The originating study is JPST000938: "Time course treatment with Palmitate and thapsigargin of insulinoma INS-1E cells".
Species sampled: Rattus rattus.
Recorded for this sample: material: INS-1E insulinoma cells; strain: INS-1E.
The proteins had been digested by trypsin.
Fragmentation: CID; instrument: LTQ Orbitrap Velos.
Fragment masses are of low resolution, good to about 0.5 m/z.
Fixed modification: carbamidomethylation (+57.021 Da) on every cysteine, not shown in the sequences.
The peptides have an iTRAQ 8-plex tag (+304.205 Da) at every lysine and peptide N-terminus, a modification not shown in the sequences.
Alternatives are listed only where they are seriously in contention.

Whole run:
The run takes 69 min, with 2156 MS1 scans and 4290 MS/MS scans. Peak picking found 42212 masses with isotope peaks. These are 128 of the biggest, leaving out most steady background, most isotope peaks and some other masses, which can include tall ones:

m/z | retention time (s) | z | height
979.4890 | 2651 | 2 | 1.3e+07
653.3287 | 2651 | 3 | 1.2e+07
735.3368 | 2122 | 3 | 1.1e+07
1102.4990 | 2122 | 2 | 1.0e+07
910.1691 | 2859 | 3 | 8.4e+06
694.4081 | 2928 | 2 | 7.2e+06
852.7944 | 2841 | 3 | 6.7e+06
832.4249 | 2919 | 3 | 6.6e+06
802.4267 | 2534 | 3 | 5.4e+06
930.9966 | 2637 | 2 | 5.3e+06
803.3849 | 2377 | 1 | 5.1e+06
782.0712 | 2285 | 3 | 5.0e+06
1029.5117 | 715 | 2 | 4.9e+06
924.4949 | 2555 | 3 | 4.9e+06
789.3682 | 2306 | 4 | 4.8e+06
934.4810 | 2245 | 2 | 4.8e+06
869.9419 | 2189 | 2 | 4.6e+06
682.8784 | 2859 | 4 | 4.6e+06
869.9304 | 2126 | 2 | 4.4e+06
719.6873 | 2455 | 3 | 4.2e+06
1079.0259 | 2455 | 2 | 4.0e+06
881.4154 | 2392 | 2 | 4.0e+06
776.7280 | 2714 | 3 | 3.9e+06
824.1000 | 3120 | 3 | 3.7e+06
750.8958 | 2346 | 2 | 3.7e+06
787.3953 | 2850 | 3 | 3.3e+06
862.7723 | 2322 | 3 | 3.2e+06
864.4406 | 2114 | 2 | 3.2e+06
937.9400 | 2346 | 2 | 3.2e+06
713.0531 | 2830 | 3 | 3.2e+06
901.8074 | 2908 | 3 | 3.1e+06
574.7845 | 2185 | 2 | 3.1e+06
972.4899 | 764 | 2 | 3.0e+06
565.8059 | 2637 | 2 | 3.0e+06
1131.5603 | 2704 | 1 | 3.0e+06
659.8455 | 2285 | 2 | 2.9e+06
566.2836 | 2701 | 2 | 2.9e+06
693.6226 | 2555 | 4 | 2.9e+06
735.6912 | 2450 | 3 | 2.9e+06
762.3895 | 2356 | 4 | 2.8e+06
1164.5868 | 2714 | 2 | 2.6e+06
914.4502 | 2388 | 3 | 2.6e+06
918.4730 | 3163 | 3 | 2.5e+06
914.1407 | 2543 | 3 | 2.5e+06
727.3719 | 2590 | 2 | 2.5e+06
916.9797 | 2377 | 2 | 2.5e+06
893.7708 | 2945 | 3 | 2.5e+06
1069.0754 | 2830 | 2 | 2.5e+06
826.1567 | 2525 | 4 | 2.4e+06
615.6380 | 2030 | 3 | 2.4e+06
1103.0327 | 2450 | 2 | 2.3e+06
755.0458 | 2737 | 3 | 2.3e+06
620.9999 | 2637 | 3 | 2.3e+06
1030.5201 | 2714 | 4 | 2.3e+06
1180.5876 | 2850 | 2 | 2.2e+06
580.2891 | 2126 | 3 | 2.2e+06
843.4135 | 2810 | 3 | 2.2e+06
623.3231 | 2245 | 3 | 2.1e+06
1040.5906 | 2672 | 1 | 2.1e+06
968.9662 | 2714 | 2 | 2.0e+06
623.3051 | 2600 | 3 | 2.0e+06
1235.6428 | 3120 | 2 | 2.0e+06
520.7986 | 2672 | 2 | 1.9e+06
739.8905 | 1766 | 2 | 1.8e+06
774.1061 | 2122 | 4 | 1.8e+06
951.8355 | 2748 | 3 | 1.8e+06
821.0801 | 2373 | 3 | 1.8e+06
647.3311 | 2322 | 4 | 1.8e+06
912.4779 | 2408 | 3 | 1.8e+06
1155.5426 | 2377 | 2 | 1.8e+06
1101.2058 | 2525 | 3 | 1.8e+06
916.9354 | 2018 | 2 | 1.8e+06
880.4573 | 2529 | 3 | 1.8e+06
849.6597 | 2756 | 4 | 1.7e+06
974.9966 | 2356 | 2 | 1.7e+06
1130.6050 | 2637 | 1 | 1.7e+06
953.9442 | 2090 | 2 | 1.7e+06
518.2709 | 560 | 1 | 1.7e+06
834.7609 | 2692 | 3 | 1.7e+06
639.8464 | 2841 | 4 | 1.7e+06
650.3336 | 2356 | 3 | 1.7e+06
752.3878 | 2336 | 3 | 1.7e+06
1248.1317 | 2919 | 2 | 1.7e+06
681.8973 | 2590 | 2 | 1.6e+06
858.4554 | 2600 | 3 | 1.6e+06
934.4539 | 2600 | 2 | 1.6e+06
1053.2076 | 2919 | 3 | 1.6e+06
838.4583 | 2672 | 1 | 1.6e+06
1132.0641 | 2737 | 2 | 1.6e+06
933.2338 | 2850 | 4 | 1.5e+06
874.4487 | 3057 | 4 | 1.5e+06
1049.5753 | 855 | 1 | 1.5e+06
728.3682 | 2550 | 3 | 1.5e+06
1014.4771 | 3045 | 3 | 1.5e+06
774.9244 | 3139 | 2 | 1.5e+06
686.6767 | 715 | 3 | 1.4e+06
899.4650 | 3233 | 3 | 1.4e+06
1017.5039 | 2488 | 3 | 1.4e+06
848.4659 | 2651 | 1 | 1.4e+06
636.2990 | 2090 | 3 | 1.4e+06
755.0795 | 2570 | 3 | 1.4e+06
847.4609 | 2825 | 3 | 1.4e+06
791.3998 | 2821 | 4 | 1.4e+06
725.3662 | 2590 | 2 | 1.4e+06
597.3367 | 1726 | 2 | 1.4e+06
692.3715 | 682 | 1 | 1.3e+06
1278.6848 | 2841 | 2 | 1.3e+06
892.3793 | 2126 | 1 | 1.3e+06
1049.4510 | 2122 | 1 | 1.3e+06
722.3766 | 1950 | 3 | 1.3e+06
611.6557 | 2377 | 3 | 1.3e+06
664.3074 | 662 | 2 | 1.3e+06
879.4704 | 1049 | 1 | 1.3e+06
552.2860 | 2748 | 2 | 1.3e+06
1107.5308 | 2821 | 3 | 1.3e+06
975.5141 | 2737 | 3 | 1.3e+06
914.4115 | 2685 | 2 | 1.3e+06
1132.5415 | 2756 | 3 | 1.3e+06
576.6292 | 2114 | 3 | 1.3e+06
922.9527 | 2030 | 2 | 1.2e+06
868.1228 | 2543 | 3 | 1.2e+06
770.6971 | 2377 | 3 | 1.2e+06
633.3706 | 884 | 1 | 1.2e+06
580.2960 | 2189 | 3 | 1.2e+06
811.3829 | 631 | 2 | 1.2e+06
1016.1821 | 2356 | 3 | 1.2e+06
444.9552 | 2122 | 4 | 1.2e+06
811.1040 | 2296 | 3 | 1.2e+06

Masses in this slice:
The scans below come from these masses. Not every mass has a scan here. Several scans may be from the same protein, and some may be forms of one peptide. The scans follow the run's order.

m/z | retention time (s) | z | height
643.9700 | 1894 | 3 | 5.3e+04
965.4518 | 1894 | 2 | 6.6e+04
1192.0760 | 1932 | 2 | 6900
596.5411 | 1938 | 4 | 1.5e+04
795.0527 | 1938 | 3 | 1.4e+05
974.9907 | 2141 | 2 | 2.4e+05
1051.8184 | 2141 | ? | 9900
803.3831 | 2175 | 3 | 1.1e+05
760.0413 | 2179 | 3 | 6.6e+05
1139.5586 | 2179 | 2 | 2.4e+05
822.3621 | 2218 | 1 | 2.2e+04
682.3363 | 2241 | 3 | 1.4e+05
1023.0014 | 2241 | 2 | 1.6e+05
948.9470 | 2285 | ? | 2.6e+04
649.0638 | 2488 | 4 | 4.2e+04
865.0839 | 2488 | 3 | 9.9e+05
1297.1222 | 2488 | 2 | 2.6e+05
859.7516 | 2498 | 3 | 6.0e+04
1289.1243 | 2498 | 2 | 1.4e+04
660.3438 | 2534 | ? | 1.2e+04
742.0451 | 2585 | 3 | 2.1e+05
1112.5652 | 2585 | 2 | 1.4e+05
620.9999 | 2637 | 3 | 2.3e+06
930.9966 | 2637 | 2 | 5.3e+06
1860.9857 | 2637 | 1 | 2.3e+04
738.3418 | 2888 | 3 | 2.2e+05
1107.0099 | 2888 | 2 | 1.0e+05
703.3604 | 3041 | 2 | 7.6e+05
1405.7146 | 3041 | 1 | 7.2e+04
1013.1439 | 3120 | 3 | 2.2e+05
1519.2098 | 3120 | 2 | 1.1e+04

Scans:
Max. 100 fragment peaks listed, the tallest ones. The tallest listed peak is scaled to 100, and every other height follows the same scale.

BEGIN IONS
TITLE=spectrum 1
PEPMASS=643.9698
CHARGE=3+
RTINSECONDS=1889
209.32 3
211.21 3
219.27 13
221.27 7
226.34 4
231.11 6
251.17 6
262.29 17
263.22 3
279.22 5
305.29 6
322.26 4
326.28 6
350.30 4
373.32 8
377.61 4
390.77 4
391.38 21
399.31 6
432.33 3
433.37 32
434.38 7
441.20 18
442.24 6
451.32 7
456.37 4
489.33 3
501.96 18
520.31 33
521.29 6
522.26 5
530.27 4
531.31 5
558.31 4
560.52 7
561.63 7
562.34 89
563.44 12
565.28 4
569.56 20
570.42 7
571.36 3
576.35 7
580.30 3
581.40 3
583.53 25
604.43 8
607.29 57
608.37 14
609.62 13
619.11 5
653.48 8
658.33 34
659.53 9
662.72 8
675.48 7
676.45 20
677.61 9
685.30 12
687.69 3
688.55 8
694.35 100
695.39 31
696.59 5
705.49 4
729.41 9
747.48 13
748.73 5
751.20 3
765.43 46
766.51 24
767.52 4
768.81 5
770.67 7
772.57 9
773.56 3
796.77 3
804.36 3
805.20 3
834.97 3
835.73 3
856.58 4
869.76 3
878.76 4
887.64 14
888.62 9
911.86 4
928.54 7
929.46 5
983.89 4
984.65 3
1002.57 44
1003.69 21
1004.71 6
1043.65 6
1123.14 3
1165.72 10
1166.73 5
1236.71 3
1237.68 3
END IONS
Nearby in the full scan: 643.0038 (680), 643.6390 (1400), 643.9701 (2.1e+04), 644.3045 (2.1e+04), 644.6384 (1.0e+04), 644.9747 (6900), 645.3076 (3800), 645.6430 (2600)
Best hit: QEPLDDYASSEESR (99%)
From: RCG45481, isoform CRA_a (Asb6, A6JU06, Rattus norvegicus)
Explained peaks: 694.35 y6, 562.34 b2, 607.29 y5, 765.43 y7, 1002.57 b6, 520.31 y4, 433.37 b1, 695.39 y6 iso1, 583.53 b7(2+), 766.51 y7 iso1, 1003.69 b6 iso1, 391.38 y3, 501.96 b6(2+), 262.29 y2, 608.37 y5 iso1, 887.64 b5, 563.44 b2 iso1, 1165.72 b7, 772.57 b4, 888.62 b5 iso1, 373.32 y3-H2O, 434.38 b1 iso1, 928.54 y8, 521.29 y4 iso1, 1166.73 b7 iso1, 929.46 y8 iso1, 773.56 b4 iso1, 1236.71 b8, 834.97 b12(2+)

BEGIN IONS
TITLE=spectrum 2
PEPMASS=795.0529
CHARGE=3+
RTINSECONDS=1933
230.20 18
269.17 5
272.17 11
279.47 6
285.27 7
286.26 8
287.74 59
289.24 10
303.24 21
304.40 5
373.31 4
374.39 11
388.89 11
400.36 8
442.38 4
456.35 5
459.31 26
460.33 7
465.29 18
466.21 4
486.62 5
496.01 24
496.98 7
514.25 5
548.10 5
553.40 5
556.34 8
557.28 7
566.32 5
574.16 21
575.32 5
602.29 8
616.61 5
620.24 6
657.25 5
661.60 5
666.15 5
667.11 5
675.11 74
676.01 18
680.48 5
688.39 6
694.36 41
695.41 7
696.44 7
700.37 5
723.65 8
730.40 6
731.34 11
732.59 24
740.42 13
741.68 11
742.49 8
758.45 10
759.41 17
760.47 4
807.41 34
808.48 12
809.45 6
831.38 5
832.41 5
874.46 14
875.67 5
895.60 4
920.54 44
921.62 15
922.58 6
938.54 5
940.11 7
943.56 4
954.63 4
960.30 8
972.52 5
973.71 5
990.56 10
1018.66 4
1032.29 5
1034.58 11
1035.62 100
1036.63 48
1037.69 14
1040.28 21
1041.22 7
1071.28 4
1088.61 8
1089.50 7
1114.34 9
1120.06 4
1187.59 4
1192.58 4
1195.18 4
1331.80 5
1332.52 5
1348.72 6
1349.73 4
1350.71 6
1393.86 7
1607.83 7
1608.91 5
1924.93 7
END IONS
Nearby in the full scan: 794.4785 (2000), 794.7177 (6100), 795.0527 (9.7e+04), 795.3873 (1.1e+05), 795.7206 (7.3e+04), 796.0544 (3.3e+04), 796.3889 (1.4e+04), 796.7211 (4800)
Best hit: CTQIIN[Deamidated]GSVDVDSDDRQR (95%)
From: ARL14 effector protein (Arl14ep, Q5FVK8, Rattus norvegicus)
Explained peaks: 1035.62 b6, 675.11 y12(2+), 287.74 y4(2+), 1036.63 b6 iso1, 920.54 b5, 694.36 b3, 807.41 b4, 459.31 y3, 732.59 y13(2+), 496.01 y8(2+), 574.16 y4, 303.24 y2, 230.20 y3(2+), 465.29 b1, 759.41 y6-NH3, 921.62 b5 iso1, 874.46 y7-NH3, 808.48 b4 iso1, 388.89 y6(2+), 990.56 y8, 758.45 y6-H2O, 286.26 y2-NH3, 556.34 y4-H2O, 695.41 b3 iso1, 1924.93 b15, 285.27 y2-H2O, 1393.86 b10, 460.33 y3 iso1, 1607.83 b12, 688.39 b10-H2O(2+), 1348.72 y12, 1608.91 b12 iso1, 972.52 y8-H2O, 575.32 y4 iso1, 553.40 y9(2+), 566.32 b2, 760.47 y6-NH3 iso1, 1187.59 y10-NH3, 466.21 b1 iso1, 1349.73 y12 iso1

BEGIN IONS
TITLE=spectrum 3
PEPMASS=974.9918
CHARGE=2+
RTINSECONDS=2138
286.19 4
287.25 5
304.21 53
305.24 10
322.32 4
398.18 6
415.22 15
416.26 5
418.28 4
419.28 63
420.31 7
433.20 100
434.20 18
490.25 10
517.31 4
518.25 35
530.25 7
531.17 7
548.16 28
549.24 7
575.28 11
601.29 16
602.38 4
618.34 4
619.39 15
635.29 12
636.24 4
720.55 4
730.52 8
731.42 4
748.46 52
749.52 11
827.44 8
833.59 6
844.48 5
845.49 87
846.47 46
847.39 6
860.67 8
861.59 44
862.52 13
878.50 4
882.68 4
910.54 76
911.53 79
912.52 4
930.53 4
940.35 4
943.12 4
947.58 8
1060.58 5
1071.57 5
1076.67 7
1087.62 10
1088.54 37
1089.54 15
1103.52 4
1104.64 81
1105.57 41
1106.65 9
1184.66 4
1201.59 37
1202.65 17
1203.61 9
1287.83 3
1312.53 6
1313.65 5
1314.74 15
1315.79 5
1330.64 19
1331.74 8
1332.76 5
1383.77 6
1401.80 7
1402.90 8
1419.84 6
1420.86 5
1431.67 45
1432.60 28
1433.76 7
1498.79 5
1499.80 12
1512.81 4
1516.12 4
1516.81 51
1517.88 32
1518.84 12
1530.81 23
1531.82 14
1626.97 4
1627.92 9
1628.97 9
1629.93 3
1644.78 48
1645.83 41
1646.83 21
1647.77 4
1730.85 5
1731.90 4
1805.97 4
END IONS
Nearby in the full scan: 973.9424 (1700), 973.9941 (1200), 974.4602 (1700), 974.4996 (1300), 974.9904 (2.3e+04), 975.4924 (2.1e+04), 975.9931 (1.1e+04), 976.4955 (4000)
Best hit: not identified

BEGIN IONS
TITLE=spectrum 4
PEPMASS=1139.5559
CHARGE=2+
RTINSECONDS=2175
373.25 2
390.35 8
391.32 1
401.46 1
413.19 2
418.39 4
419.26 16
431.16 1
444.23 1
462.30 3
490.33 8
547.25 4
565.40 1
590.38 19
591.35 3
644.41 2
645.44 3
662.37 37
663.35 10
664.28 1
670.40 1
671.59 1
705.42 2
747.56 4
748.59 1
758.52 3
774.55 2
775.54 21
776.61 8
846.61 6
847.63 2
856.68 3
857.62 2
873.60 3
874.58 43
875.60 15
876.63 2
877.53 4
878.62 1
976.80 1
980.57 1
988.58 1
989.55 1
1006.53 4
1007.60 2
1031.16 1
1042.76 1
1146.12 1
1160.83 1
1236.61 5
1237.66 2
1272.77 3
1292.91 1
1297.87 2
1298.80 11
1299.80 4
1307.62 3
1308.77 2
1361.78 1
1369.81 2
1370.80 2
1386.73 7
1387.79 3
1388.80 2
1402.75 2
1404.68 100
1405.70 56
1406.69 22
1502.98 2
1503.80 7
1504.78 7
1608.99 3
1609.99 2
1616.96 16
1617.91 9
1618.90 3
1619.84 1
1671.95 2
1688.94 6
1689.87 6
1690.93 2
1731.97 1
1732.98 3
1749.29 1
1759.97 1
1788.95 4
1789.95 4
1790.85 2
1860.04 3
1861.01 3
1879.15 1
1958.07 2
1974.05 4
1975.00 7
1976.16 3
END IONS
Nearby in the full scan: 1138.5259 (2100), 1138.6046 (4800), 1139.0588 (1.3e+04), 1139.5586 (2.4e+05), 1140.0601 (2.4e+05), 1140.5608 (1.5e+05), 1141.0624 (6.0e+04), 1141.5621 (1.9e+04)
Best hit: NAGDLVPATEETADAESGAR (99%)
From: CDKN2A-interacting protein (Cdkn2aip, Q5U2X0, Rattus norvegicus)
Explained peaks: 1404.68 y14, 1405.70 y14 iso1, 874.58 b6, 662.37 b4, 775.54 b5, 590.38 y6, 419.26 b1, 1616.96 y16, 875.60 b6 iso1, 663.35 b4 iso1, 1617.91 y16 iso1, 776.61 b5 iso1, 390.35 y4, 490.33 b2, 1503.80 y15, 1386.73 y14-H2O, 1504.78 y15 iso1, 1689.87 b14 iso1, 1688.94 b14, 846.61 a6, 1236.61 y12, 547.25 b3, 1789.95 y18 iso1, 1006.53 y10, 877.53 y9, 747.56 a5, 1788.95 y18, 1387.79 y14-H2O iso1, 758.52 b5-NH3, 1272.77 b10, 462.30 a2, 591.35 y6 iso1, 856.68 b6-H2O, 645.44 b4-NH3, 1307.62 y13, 1860.04 y19, 1502.98 b12, 705.42 y7, 1308.77 y13 iso1, 644.41 b4-H2O, 1237.66 y12 iso1, 1007.60 y10 iso1, 1759.97 b15, 878.62 y9 iso1

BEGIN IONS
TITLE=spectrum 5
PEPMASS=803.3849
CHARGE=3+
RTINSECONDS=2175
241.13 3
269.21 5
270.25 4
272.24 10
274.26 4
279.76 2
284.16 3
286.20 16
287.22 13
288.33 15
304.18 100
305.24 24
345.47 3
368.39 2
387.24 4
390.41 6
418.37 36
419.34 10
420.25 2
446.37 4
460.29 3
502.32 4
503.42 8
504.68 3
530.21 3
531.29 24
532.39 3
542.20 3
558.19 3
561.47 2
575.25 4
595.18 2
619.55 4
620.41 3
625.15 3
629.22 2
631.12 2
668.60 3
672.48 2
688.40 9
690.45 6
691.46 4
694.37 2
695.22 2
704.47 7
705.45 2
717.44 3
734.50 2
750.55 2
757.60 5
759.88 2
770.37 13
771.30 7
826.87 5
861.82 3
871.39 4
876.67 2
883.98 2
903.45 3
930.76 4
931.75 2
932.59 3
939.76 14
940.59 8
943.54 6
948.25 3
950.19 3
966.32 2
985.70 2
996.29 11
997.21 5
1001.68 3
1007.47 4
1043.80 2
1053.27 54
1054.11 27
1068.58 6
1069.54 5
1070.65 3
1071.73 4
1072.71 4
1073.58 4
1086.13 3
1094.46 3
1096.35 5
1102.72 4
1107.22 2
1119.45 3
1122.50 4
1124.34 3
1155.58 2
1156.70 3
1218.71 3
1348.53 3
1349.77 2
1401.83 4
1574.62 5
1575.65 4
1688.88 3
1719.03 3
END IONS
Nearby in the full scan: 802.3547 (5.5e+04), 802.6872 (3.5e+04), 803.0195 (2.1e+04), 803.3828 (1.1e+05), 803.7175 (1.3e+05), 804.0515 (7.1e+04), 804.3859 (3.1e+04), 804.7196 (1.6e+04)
Best hit: LLPEGEETVESDDDRDER (99%)
From: Similar to human chromosome 1 open reading frame 52 (C2h1orf52, A0A8I6AL75, Rattus norvegicus)
Explained peaks: 304.18 y2, 1053.27 b16(2+), 418.37 b1, 531.29 b2, 286.20 y2-H2O, 288.33 y4(2+), 939.76 y16(2+), 996.29 y17(2+), 503.42 a2, 690.45 y5, 943.54 b6, 390.41 a1, 757.60 b4, 1072.71 b7, 1007.47 y8, 575.25 y4, 1401.83 b10, 532.39 b2 iso1

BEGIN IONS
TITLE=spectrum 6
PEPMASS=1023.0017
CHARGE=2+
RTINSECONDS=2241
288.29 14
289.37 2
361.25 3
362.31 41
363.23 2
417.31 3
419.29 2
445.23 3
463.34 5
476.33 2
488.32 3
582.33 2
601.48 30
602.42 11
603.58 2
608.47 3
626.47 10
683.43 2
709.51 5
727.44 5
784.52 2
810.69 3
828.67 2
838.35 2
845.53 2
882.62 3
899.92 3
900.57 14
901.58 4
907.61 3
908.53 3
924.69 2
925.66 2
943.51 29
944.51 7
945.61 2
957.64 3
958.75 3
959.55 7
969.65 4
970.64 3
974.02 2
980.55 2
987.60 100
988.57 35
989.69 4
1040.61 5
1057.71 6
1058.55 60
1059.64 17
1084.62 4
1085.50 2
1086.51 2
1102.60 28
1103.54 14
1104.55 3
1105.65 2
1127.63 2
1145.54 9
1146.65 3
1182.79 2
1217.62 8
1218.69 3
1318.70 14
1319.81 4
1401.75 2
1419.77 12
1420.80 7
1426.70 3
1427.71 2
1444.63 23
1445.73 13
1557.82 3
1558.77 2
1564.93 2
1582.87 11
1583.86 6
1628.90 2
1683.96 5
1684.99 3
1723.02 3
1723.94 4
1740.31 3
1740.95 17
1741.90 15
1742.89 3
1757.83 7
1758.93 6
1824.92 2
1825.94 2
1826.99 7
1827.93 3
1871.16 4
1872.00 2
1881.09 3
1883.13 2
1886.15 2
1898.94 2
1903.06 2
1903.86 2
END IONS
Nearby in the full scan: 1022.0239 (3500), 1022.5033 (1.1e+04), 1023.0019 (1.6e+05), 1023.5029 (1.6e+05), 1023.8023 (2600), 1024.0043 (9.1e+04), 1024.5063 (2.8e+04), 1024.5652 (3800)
Best hit: GTYTTDDSPSDIAEIR (99%)
From: RCR-type E3 ubiquitin transferase (Mycbp2, A0A8I6A2N3, Rattus norvegicus)
Explained peaks: 987.60 y9, 1058.55 b7, 362.31 b1, 988.57 y9 iso1, 601.48 y5, 943.51 b6, 1102.60 y10, 1444.63 b11, 1059.64 b7 iso1, 288.29 y2, 900.57 y8, 1103.54 y10 iso1, 1318.70 y12, 1445.73 b11 iso1, 1419.77 y13, 1582.87 y14, 602.42 y5 iso1, 626.47 b3, 1145.54 b8, 1217.62 y11, 944.51 b6 iso1, 1420.80 y13 iso1, 1757.83 b14, 1583.86 y14 iso1, 1758.93 b14 iso1, 1040.61 b7-H2O, 709.51 b4-H2O, 727.44 b4, 1683.96 y15, 463.34 b2, 901.58 y8 iso1, 1084.62 y10-H2O, 969.65 y9-H2O, 1319.81 y12 iso1, 1684.99 y15 iso1, 1146.65 b8 iso1, 882.62 y8-H2O, 1426.70 b11-H2O, 488.32 y4, 1557.82 b12, 417.31 y3, 1218.69 y11 iso1, 608.47 b3-H2O, 1401.75 y13-H2O, 1127.63 b8-H2O, 1558.77 b12 iso1, 363.23 b1 iso1, 1628.90 b13

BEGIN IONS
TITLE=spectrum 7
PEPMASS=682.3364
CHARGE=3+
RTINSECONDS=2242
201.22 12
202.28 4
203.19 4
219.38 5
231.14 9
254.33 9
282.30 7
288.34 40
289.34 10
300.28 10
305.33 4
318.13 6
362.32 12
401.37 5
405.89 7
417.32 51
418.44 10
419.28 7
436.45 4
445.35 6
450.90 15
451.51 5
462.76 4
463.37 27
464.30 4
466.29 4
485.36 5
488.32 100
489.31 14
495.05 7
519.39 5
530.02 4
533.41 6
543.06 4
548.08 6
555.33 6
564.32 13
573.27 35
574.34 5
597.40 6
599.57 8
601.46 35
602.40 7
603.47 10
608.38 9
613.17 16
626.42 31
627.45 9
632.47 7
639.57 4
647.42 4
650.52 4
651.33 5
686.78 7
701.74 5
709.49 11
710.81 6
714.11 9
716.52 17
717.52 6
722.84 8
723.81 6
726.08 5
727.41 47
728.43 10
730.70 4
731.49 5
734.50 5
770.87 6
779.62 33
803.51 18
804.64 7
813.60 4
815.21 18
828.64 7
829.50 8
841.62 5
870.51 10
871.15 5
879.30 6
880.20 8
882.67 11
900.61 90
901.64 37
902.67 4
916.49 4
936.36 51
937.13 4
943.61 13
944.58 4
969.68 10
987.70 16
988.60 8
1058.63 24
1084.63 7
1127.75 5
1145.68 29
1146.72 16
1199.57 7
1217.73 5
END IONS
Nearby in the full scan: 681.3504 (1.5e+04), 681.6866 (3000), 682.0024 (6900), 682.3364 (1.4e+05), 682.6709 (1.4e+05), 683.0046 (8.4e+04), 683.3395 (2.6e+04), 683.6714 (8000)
Same neutral mass as scan 6, in a different charge state and at about the same time. Shared peaks include scan 6's b8, y2, y3, y4, y5, y8, y9 and y11.
Best hit: GTYTTDDSPSDIAEIR (99%)
From: RCR-type E3 ubiquitin transferase (Mycbp2, A0A8I6A2N3, Rattus norvegicus)
Explained peaks: 488.32 y4, 900.61 y8, 936.36 b15(2+), 417.32 y3, 727.41 b4, 288.34 y2, 901.64 y8 iso1, 573.27 b8(2+), 601.46 y5, 779.62 b12(2+), 626.42 b3, 1145.68 b8, 463.37 b2, 1058.63 b7, 803.51 y7, 815.21 b13(2+), 716.52 y6, 1146.72 b8 iso1, 613.17 b9-H2O(2+), 987.70 y9, 450.90 y8(2+), 489.31 y4 iso1, 943.61 b6, 564.32 b8-H2O(2+), 362.32 b1, 709.49 b4-H2O, 870.51 b14-H2O(2+), 728.43 b4 iso1, 418.44 y3 iso1, 627.45 b3 iso1, 714.11 b11-H2O(2+), 608.38 b3-H2O, 988.60 y9 iso1, 722.84 b11(2+), 828.64 b5, 1084.63 y10-H2O, 804.64 y7 iso1, 602.40 y5 iso1, 717.52 y6 iso1, 445.35 b2-H2O, 1217.73 y11, 944.58 b6 iso1, 464.30 b2 iso1

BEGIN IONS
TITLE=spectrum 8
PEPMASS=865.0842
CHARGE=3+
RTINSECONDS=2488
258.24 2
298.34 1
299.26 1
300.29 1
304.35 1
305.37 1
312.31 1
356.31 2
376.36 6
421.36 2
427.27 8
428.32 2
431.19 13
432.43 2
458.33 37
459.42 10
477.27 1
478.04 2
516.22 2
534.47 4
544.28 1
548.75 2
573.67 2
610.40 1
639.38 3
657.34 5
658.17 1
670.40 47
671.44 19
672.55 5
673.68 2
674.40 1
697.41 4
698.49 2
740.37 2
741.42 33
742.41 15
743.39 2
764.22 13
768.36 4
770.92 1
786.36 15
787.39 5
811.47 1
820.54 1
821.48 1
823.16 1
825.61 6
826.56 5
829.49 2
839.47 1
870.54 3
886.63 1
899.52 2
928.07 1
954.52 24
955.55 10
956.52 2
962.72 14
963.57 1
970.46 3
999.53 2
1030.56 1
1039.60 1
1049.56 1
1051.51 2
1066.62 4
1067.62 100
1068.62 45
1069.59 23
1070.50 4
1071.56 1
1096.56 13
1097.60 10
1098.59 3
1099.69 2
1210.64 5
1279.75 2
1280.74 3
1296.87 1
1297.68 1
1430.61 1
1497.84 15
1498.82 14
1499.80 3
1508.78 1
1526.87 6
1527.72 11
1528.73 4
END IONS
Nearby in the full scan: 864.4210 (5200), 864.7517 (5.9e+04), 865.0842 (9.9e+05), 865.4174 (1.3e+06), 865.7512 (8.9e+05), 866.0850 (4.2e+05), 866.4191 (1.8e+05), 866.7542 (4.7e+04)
Best hit: ATGYQELPDW[Dioxidation]PEEAPDPSVR (90%)
From: AP-3 complex subunit beta (Ap3b2, A0ABK0LE23, Rattus norvegicus)
Explained peaks: 1067.62 b7, 670.40 y6, 458.33 y4, 741.42 y7, 954.52 b6, 671.44 y6 iso1, 1497.84 b10, 742.41 y7 iso1, 1498.82 b10 iso1, 962.72 b14(2+), 1096.56 y10, 764.22 y13(2+), 955.55 b6 iso1, 1097.60 y10 iso1, 459.42 y4 iso1, 1526.87 y13, 376.36 b1, 825.61 b5, 697.41 b4, 870.54 y8, 698.49 b4 iso1, 1279.75 b9, 740.37 b10-H2O(2+)

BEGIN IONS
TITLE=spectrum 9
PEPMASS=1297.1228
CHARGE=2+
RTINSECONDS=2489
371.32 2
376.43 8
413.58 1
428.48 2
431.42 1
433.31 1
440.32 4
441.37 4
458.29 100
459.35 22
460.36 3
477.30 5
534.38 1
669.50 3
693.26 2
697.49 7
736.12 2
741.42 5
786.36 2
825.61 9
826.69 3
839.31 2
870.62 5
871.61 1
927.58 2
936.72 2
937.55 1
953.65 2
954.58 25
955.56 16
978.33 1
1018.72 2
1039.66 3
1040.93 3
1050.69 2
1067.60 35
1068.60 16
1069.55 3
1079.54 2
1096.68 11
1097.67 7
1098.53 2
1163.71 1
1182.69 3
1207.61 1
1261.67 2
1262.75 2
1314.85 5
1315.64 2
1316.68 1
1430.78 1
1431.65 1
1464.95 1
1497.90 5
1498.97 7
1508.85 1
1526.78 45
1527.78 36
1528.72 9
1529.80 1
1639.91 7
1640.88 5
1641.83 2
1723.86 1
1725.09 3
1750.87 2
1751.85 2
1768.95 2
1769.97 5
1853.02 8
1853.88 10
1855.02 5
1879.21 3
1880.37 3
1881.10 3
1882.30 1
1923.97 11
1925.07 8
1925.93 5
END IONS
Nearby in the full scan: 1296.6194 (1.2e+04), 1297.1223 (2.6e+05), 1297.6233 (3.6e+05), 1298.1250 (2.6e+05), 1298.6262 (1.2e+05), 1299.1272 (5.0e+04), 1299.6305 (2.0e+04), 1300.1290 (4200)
Same neutral mass as scan 8, at another charge and at about the same time. Shared peaks include scan 8's b6, b7, b10, y4, y7, y8, y10 and y13.
Best hit: ATGYQELPDW[Dioxidation]PEEAPDPSVR (90%)
From: AP-3 complex subunit beta (Ap3b2, A0ABK0LE23, Rattus norvegicus)
Explained peaks: 458.29 y4, 1526.78 y13, 1527.78 y13 iso1, 1067.60 b7, 954.58 b6, 1068.60 b7 iso1, 955.56 b6 iso1, 1096.68 y10, 1923.97 b14, 1853.88 b13 iso1, 825.61 b5, 1853.02 b13, 376.43 b1, 1925.07 b14 iso1, 1639.91 y14, 697.49 b4, 1097.67 y10 iso1, 1497.90 b10, 477.30 b2, 870.62 y8, 741.42 y7, 1640.88 y14 iso1, 1314.85 y11, 440.32 y4-H2O, 1039.66 a7, 826.69 b5 iso1, 669.50 a4, 936.72 b6-H2O, 1050.69 b7-NH3, 871.61 y8 iso1

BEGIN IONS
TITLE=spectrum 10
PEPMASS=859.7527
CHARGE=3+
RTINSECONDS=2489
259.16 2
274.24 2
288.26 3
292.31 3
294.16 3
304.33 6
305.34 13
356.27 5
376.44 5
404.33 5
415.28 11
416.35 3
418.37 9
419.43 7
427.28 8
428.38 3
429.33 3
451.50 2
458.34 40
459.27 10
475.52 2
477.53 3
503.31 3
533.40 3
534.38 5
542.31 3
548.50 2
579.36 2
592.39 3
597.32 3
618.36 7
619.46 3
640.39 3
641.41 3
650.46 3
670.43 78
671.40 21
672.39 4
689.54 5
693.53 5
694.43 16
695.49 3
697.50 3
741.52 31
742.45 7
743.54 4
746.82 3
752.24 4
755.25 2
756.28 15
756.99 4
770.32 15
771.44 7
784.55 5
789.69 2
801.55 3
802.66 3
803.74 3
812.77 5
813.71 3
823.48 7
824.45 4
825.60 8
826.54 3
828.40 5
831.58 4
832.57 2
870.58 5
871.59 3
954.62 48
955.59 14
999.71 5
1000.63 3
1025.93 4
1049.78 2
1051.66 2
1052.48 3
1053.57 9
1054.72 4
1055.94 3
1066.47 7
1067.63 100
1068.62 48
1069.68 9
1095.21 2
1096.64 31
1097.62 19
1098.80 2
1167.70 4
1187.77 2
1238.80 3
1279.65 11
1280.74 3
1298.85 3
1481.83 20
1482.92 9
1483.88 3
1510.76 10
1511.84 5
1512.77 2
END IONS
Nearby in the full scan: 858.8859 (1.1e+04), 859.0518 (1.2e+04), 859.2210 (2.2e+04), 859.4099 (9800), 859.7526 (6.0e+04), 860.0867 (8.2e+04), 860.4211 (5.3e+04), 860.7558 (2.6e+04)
Against scan 8, this peptide measures about 15.99 Da lighter. The peaks in common include scan 8's b5, b7, b9, y4, y6, y7, y8 and y10. Moved by the same mass, divided by the ion's charge: that scan's b10 to 1481.83, y13 to 1510.76, y13(2+) to 756.28.
Best hit: ATGYQELPDW[Oxidation]PEEAPDPSVR (90%)
From: AP-3 complex subunit beta (Ap3b2, A0ABK0LE23, Rattus norvegicus)
Explained peaks: 1067.63 b7, 670.43 y6, 954.62 b6 or b14(2+), 1068.62 b7 iso1, 458.34 y4, 741.52 y7, 1096.64 y10, 671.40 y6 iso1, 1481.83 b10, 1097.62 y10 iso1, 756.28 y13(2+), 1279.65 b9, 1510.76 y13, 459.27 y4 iso1, 1482.92 b10 iso1, 825.60 b5, 742.45 y7 iso1, 870.58 y8, 534.38 b3, 1511.84 y13 iso1, 376.44 b1, 999.71 y9, 697.50 b4, 826.54 b5 iso1, 1280.74 b9 iso1, 1000.63 y9 iso1, 871.59 y8 iso1, 477.53 b2, 274.24 y2

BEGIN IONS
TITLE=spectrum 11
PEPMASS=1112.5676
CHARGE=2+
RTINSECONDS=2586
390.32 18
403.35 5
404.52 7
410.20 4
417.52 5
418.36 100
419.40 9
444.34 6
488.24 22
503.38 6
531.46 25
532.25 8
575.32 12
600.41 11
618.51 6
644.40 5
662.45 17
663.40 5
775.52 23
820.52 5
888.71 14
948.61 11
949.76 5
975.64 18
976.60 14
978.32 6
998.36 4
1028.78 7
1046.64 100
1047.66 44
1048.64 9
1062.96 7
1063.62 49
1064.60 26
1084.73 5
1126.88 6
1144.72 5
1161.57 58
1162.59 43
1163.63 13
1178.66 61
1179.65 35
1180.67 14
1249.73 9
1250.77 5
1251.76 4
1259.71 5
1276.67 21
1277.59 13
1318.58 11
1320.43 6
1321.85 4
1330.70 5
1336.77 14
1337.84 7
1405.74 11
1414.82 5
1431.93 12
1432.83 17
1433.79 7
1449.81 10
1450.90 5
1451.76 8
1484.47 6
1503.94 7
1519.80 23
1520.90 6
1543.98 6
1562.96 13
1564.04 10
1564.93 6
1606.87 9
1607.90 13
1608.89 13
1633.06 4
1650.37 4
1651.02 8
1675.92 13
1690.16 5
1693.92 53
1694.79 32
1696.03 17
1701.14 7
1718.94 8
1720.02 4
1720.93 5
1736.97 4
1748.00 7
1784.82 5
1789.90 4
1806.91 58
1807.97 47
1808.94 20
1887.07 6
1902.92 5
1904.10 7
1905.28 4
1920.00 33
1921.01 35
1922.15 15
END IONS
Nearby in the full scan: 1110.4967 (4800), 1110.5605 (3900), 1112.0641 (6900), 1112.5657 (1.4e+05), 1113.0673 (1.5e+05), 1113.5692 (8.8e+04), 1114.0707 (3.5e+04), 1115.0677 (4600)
Best hit: LLSSNEDDASILSSPTDR (99%)
From: Mediator of RNA polymerase II transcription subunit 24 (Med24, Q4V8B3, Rattus norvegicus)
Explained peaks: 418.36 b1, 1046.64 y10, 1178.66 b8, 1806.91 y17, 1161.57 y11, 1693.92 y16, 1063.62 b7, 1807.97 y17 iso1, 1047.66 y10 iso1, 1162.59 y11 iso1, 1179.65 b8 iso1, 1694.79 y16 iso1, 1064.60 b7 iso1, 531.46 b2, 775.52 y7, 1519.80 y14, 488.24 y4, 1276.67 y12, 390.32 a1, 975.64 y9, 662.45 y6, 1432.83 b11-NH3, 888.71 y8, 976.60 y9 iso1, 1336.77 b10, 1277.59 y12 iso1, 1562.96 b12, 575.32 y5, 1405.74 y13, 948.61 b6, 600.41 b3-H2O, 1449.81 b11, 1564.04 b12 iso1, 419.40 b1 iso1, 1249.73 b9, 1606.87 y15, 1718.94 b14-H2O, 1337.84 b10 iso1, 1433.79 b11-NH3 iso1, 503.38 a2, 1520.90 y14 iso1, 618.51 b3, 1250.77 b9 iso1, 663.40 y6 iso1, 1144.72 y11-NH3, 1450.90 b11 iso1, 949.76 b6 iso1, 644.40 y6-H2O, 1259.71 y12-NH3, 1789.90 y17-NH3, 1736.97 b14

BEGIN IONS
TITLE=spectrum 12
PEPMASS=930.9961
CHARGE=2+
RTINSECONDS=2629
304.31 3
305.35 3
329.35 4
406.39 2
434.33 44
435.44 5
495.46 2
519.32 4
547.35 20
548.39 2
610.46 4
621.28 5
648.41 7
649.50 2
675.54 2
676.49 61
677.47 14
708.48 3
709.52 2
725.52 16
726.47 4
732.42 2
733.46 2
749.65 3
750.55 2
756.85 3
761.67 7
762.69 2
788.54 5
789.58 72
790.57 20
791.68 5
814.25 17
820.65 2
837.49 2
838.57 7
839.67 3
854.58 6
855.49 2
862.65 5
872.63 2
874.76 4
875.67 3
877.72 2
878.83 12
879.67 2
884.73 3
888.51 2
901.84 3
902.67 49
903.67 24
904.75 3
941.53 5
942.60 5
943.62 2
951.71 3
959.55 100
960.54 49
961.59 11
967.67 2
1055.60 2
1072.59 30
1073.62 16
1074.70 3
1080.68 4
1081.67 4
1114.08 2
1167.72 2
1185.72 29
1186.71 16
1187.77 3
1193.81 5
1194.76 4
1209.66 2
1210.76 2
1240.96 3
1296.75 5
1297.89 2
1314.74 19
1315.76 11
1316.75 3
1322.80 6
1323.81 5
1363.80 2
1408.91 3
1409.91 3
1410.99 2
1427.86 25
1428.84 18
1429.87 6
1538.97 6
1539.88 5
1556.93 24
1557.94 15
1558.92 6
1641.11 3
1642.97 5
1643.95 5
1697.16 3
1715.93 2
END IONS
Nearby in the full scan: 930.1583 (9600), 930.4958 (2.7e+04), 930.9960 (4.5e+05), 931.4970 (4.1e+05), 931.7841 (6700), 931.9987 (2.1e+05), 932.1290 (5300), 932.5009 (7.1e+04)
Best hit: ELEIIPLQRDDES (99%)
From: Inositol monophosphatase 1 (Impa1, P97697, Rattus norvegicus)
Explained peaks: 959.55 y8, 789.58 b4, 676.49 b3, 902.67 b5, 960.54 y8 iso1, 434.33 b1, 1072.59 y9, 1185.72 y10, 1427.86 y12, 903.67 b5 iso1, 790.57 b4 iso1, 547.35 b2, 1314.74 y11, 1428.84 y12 iso1, 814.25 b11(2+), 1073.62 y9 iso1, 1186.71 y10 iso1, 677.47 b3 iso1, 878.83 b12(2+), 1315.76 y11 iso1, 761.67 a4, 648.41 a3, 942.60 y8-NH3, 435.44 b1 iso1, 941.53 y8-H2O, 621.28 y5, 1296.75 y11-H2O, 874.76 a5, 1409.91 y12-H2O, 884.73 b5-H2O, 1240.96 b8, 1055.60 y9-NH3, 548.39 b2 iso1, 1297.89 y11-H2O iso1, 943.62 y8-NH3 iso1, 1410.99 y12-H2O iso1, 1167.72 y10-H2O, 406.39 a1

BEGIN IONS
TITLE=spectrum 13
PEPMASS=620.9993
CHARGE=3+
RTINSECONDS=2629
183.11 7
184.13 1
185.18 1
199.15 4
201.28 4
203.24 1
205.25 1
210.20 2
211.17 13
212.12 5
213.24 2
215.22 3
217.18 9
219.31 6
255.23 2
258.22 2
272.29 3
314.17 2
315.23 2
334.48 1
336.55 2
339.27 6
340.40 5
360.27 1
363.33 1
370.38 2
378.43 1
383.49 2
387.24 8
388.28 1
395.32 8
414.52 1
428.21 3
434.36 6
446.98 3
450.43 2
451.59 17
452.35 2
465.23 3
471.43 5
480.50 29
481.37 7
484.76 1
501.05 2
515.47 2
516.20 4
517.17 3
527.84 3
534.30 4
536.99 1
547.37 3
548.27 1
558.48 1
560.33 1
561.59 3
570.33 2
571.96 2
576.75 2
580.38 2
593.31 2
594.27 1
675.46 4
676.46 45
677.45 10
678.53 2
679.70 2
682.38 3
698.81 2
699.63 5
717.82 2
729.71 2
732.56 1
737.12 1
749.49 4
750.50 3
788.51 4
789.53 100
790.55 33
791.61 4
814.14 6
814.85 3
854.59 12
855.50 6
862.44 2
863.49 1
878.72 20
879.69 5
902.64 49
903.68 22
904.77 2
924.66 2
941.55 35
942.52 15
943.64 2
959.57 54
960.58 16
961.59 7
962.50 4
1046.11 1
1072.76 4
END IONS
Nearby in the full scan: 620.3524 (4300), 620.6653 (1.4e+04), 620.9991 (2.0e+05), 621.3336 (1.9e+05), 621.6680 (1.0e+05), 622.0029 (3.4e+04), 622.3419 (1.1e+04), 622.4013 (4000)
The same neutral mass as scan 12, in a different charge state and at about the same time. Recurring here: scan 12's b1, b2, b3, b4, b5, b11(2+), b12(2+) and y8.
Best hit: ELEIIPLQRDDES (99%)
From: Inositol monophosphatase 1 (Impa1, P97697, Rattus norvegicus)
Explained peaks: 789.53 b4, 959.57 y8, 902.64 b5, 676.46 b3, 790.55 b4 iso1, 480.50 y8(2+), 903.68 b5 iso1, 878.72 b12(2+), 960.58 y8 iso1, 677.45 b3 iso1, 217.18 y2-H2O, 395.32 b4(2+), 814.14 b11(2+), 434.36 b1, 749.49 y6, 547.37 b2, 465.23 y4, 548.27 b2 iso1

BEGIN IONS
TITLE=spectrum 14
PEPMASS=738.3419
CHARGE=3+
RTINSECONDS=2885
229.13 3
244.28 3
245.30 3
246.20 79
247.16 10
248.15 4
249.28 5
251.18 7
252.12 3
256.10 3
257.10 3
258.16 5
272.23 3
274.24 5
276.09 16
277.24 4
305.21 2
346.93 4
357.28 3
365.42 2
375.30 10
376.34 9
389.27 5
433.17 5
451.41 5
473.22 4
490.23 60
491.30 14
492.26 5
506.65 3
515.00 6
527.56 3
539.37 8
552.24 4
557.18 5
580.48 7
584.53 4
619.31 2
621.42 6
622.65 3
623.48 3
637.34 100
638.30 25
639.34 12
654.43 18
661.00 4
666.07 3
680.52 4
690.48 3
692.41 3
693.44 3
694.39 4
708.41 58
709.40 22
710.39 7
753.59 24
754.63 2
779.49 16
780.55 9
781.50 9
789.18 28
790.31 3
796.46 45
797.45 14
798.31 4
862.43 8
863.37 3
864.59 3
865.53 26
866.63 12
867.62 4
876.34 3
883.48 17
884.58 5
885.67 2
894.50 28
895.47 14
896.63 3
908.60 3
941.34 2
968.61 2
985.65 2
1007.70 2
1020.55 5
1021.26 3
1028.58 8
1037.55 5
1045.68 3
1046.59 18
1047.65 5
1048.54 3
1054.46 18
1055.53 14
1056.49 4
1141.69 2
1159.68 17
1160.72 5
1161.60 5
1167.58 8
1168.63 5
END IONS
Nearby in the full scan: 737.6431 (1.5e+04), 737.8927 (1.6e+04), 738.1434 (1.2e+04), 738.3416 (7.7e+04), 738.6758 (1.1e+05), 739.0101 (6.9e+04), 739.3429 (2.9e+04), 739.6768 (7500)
Best hit: AYDAASYLCDAAFDEAR (99%)
From: Solute carrier family 25 member 3 (Tmpo, A0A8I6AFR4, Rattus norvegicus)
Explained peaks: 637.34 y5, 246.20 y2, 490.23 y4, 708.41 y6, 796.46 b5, 789.18 b12(2+), 894.50 y8, 865.53 b6-H2O, 638.30 y5 iso1, 753.59 b11(2+), 654.43 b3, 1054.46 y9, 1046.59 b7, 1159.68 b8, 883.48 b6, 779.49 y7, 797.45 b5 iso1, 1055.53 y9 iso1, 895.47 y8 iso1, 491.30 y4 iso1, 866.63 b6-H2O iso1, 375.30 y3, 539.37 b2, 1028.58 b7-H2O, 1167.58 y10, 1160.72 b8 iso1, 1047.65 b7 iso1, 884.58 b6 iso1, 1168.63 y10 iso1, 473.22 y4-NH3, 357.28 y3-H2O, 619.31 y5-H2O, 1141.69 b8-H2O

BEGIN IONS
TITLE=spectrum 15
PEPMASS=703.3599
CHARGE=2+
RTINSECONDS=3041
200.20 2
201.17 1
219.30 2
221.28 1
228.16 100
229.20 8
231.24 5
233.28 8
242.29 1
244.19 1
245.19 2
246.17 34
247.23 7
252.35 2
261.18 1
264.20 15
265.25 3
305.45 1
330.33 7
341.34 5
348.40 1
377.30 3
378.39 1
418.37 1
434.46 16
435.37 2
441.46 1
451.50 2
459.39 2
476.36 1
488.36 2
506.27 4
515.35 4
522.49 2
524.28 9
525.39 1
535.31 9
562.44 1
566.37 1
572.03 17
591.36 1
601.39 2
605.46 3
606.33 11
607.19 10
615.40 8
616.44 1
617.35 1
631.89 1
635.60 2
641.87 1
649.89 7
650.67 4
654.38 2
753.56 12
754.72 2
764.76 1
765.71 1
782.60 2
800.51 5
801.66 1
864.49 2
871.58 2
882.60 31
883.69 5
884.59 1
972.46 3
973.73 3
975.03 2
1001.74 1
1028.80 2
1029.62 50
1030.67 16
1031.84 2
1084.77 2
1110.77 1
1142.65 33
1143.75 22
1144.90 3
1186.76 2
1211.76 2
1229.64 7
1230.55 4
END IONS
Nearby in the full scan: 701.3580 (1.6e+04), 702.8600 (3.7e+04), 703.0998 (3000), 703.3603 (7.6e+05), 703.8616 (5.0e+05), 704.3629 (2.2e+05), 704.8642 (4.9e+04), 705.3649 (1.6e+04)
Best hit: ETAFEFLSSA (99%)
From: Malate dehydrogenase, cytoplasmic (Mdh1, O88989, Rattus norvegicus)
Explained peaks: 1029.62 b6, 246.17 y3-H2O, 1142.65 b7, 882.60 b5, 1143.75 b7 iso1, 1030.67 b6 iso1, 434.46 b1, 264.20 y3, 753.56 b4, 606.33 b3, 535.31 b2, 524.28 y5, 1229.64 b8, 800.51 y7, 883.69 b5 iso1, 506.27 y5-H2O, 1230.55 b8 iso1, 972.46 y9, 377.30 y4, 435.37 b1 iso1, 1211.76 b8-H2O, 754.72 b4 iso1, 871.58 y8, 801.66 y7 iso1, 525.39 y5 iso1

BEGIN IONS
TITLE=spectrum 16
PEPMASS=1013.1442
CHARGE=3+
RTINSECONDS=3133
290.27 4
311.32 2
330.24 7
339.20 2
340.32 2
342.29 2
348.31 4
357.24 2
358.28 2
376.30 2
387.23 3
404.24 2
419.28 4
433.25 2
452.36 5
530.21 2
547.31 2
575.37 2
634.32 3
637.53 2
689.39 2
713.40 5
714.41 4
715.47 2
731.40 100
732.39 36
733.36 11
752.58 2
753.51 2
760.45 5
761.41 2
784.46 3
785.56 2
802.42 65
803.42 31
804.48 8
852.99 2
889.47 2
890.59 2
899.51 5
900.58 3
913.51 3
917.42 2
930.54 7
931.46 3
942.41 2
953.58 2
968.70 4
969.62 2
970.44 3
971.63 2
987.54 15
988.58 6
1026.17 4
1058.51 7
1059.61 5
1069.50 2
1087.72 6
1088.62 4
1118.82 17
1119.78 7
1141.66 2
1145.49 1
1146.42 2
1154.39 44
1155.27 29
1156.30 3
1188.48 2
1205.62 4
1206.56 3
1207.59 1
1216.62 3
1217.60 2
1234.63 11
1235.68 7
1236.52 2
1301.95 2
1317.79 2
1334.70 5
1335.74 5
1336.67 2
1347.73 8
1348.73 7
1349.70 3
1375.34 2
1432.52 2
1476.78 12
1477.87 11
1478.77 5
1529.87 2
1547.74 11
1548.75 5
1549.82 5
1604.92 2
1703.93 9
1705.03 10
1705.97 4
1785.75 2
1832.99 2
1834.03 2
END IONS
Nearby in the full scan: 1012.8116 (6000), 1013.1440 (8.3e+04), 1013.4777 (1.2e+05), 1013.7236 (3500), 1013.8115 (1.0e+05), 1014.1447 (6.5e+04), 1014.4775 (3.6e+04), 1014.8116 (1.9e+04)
Best hit: FGQDFSTFLEAGVEM[Oxidation]AGQAPSQEDR (99%)
From: Talin 1 (Tln1, G3V852, Rattus norvegicus)
Explained peaks: 731.40 y6, 802.42 y7, 1154.39 b19(2+), 732.39 y6 iso1, 803.42 y7 iso1, 1118.82 b18(2+), 987.54 y9, 1476.78 b10, 1234.63 b8, 1477.87 b10 iso1, 1547.74 b11, 1705.03 b13 iso1, 1703.93 b13, 1347.73 b9, 1058.51 y10, 1235.68 b8 iso1, 1348.73 b9 iso1, 930.54 y8, 1087.72 b7, 988.58 y9 iso1, 899.51 b5, 1548.75 b11 iso1, 713.40 y6-H2O, 452.36 b1, 1334.70 y12, 1335.74 y12 iso1, 1026.17 b16(2+), 290.27 y2, 419.28 y3, 1205.62 y11, 1088.62 b7 iso1, 913.51 y8-NH3, 900.58 b5 iso1, 931.46 y8 iso1, 1216.62 b8-H2O, 634.32 y5, 784.46 y7-H2O, 1206.56 y11 iso1, 970.44 y9-NH3, 1832.99 b14, 1217.60 b8-H2O iso1, 1834.03 b14 iso1, 785.56 y7-H2O iso1, 971.63 y9-NH3 iso1

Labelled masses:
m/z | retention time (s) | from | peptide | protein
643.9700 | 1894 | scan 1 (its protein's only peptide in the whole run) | QEPLDDYASSEESR | Asb6 (rests on one peptide)
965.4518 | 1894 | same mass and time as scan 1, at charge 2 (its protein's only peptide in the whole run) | QEPLDDYASSEESR | Asb6 (rests on one peptide)
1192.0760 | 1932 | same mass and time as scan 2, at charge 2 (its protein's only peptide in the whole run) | CTQIIN[Deamidated]GSVDVDSDDRQR | Arl14ep (rests on one peptide)
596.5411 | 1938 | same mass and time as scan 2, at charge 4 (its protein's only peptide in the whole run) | CTQIIN[Deamidated]GSVDVDSDDRQR | Arl14ep (rests on one peptide)
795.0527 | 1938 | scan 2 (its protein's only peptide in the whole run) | CTQIIN[Deamidated]GSVDVDSDDRQR | Arl14ep (rests on one peptide)
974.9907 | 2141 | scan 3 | no label | -
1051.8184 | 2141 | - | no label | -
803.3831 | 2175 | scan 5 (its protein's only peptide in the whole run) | LLPEGEETVESDDDRDER | C2h1orf52 (rests on one peptide)
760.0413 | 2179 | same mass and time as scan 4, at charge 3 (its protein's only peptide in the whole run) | NAGDLVPATEETADAESGAR | Cdkn2aip (rests on one peptide)
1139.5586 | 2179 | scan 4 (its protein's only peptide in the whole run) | NAGDLVPATEETADAESGAR | Cdkn2aip (rests on one peptide)
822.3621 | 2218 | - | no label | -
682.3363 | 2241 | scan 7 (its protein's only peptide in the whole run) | GTYTTDDSPSDIAEIR | Mycbp2 (rests on one peptide)
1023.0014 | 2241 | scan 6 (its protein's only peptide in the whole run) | GTYTTDDSPSDIAEIR | Mycbp2 (rests on one peptide)
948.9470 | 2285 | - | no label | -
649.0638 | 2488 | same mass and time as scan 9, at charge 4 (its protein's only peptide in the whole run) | ATGYQELPDW[Dioxidation]PEEAPDPSVR | Ap3b2 (rests on one peptide)
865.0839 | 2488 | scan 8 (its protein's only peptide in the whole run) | ATGYQELPDW[Dioxidation]PEEAPDPSVR | Ap3b2 (rests on one peptide)
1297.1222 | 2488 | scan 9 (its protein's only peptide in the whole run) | ATGYQELPDW[Dioxidation]PEEAPDPSVR | Ap3b2 (rests on one peptide)
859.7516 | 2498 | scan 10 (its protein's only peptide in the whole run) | ATGYQELPDW[Oxidation]PEEAPDPSVR | Ap3b2 (rests on one peptide)
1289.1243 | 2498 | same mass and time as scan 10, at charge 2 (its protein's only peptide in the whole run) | ATGYQELPDW[Oxidation]PEEAPDPSVR | Ap3b2 (rests on one peptide)
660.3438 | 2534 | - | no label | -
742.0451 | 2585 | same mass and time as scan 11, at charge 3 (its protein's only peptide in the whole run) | LLSSNEDDASILSSPTDR | Med24 (rests on one peptide)
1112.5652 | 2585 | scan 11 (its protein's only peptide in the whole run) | LLSSNEDDASILSSPTDR | Med24 (rests on one peptide)
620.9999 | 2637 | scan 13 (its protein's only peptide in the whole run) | ELEIIPLQRDDES | Impa1 (rests on one peptide)
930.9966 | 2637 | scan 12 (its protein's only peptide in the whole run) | ELEIIPLQRDDES | Impa1 (rests on one peptide)
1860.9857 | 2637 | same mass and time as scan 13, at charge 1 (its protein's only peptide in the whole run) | ELEIIPLQRDDES | Impa1 (rests on one peptide)
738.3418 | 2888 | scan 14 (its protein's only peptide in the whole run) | AYDAASYLCDAAFDEAR | Tmpo (rests on one peptide)
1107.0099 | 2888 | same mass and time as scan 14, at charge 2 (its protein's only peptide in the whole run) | AYDAASYLCDAAFDEAR | Tmpo (rests on one peptide)
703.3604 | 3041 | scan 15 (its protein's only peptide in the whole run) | ETAFEFLSSA | Mdh1 (rests on one peptide)
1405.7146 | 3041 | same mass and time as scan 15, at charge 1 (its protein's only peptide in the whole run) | ETAFEFLSSA | Mdh1 (rests on one peptide)
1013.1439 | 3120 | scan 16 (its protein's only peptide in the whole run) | FGQDFSTFLEAGVEM[Oxidation]AGQAPSQEDR | Tln1 (rests on one peptide)
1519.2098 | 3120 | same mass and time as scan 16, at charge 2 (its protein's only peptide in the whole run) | FGQDFSTFLEAGVEM[Oxidation]AGQAPSQEDR | Tln1 (rests on one peptide)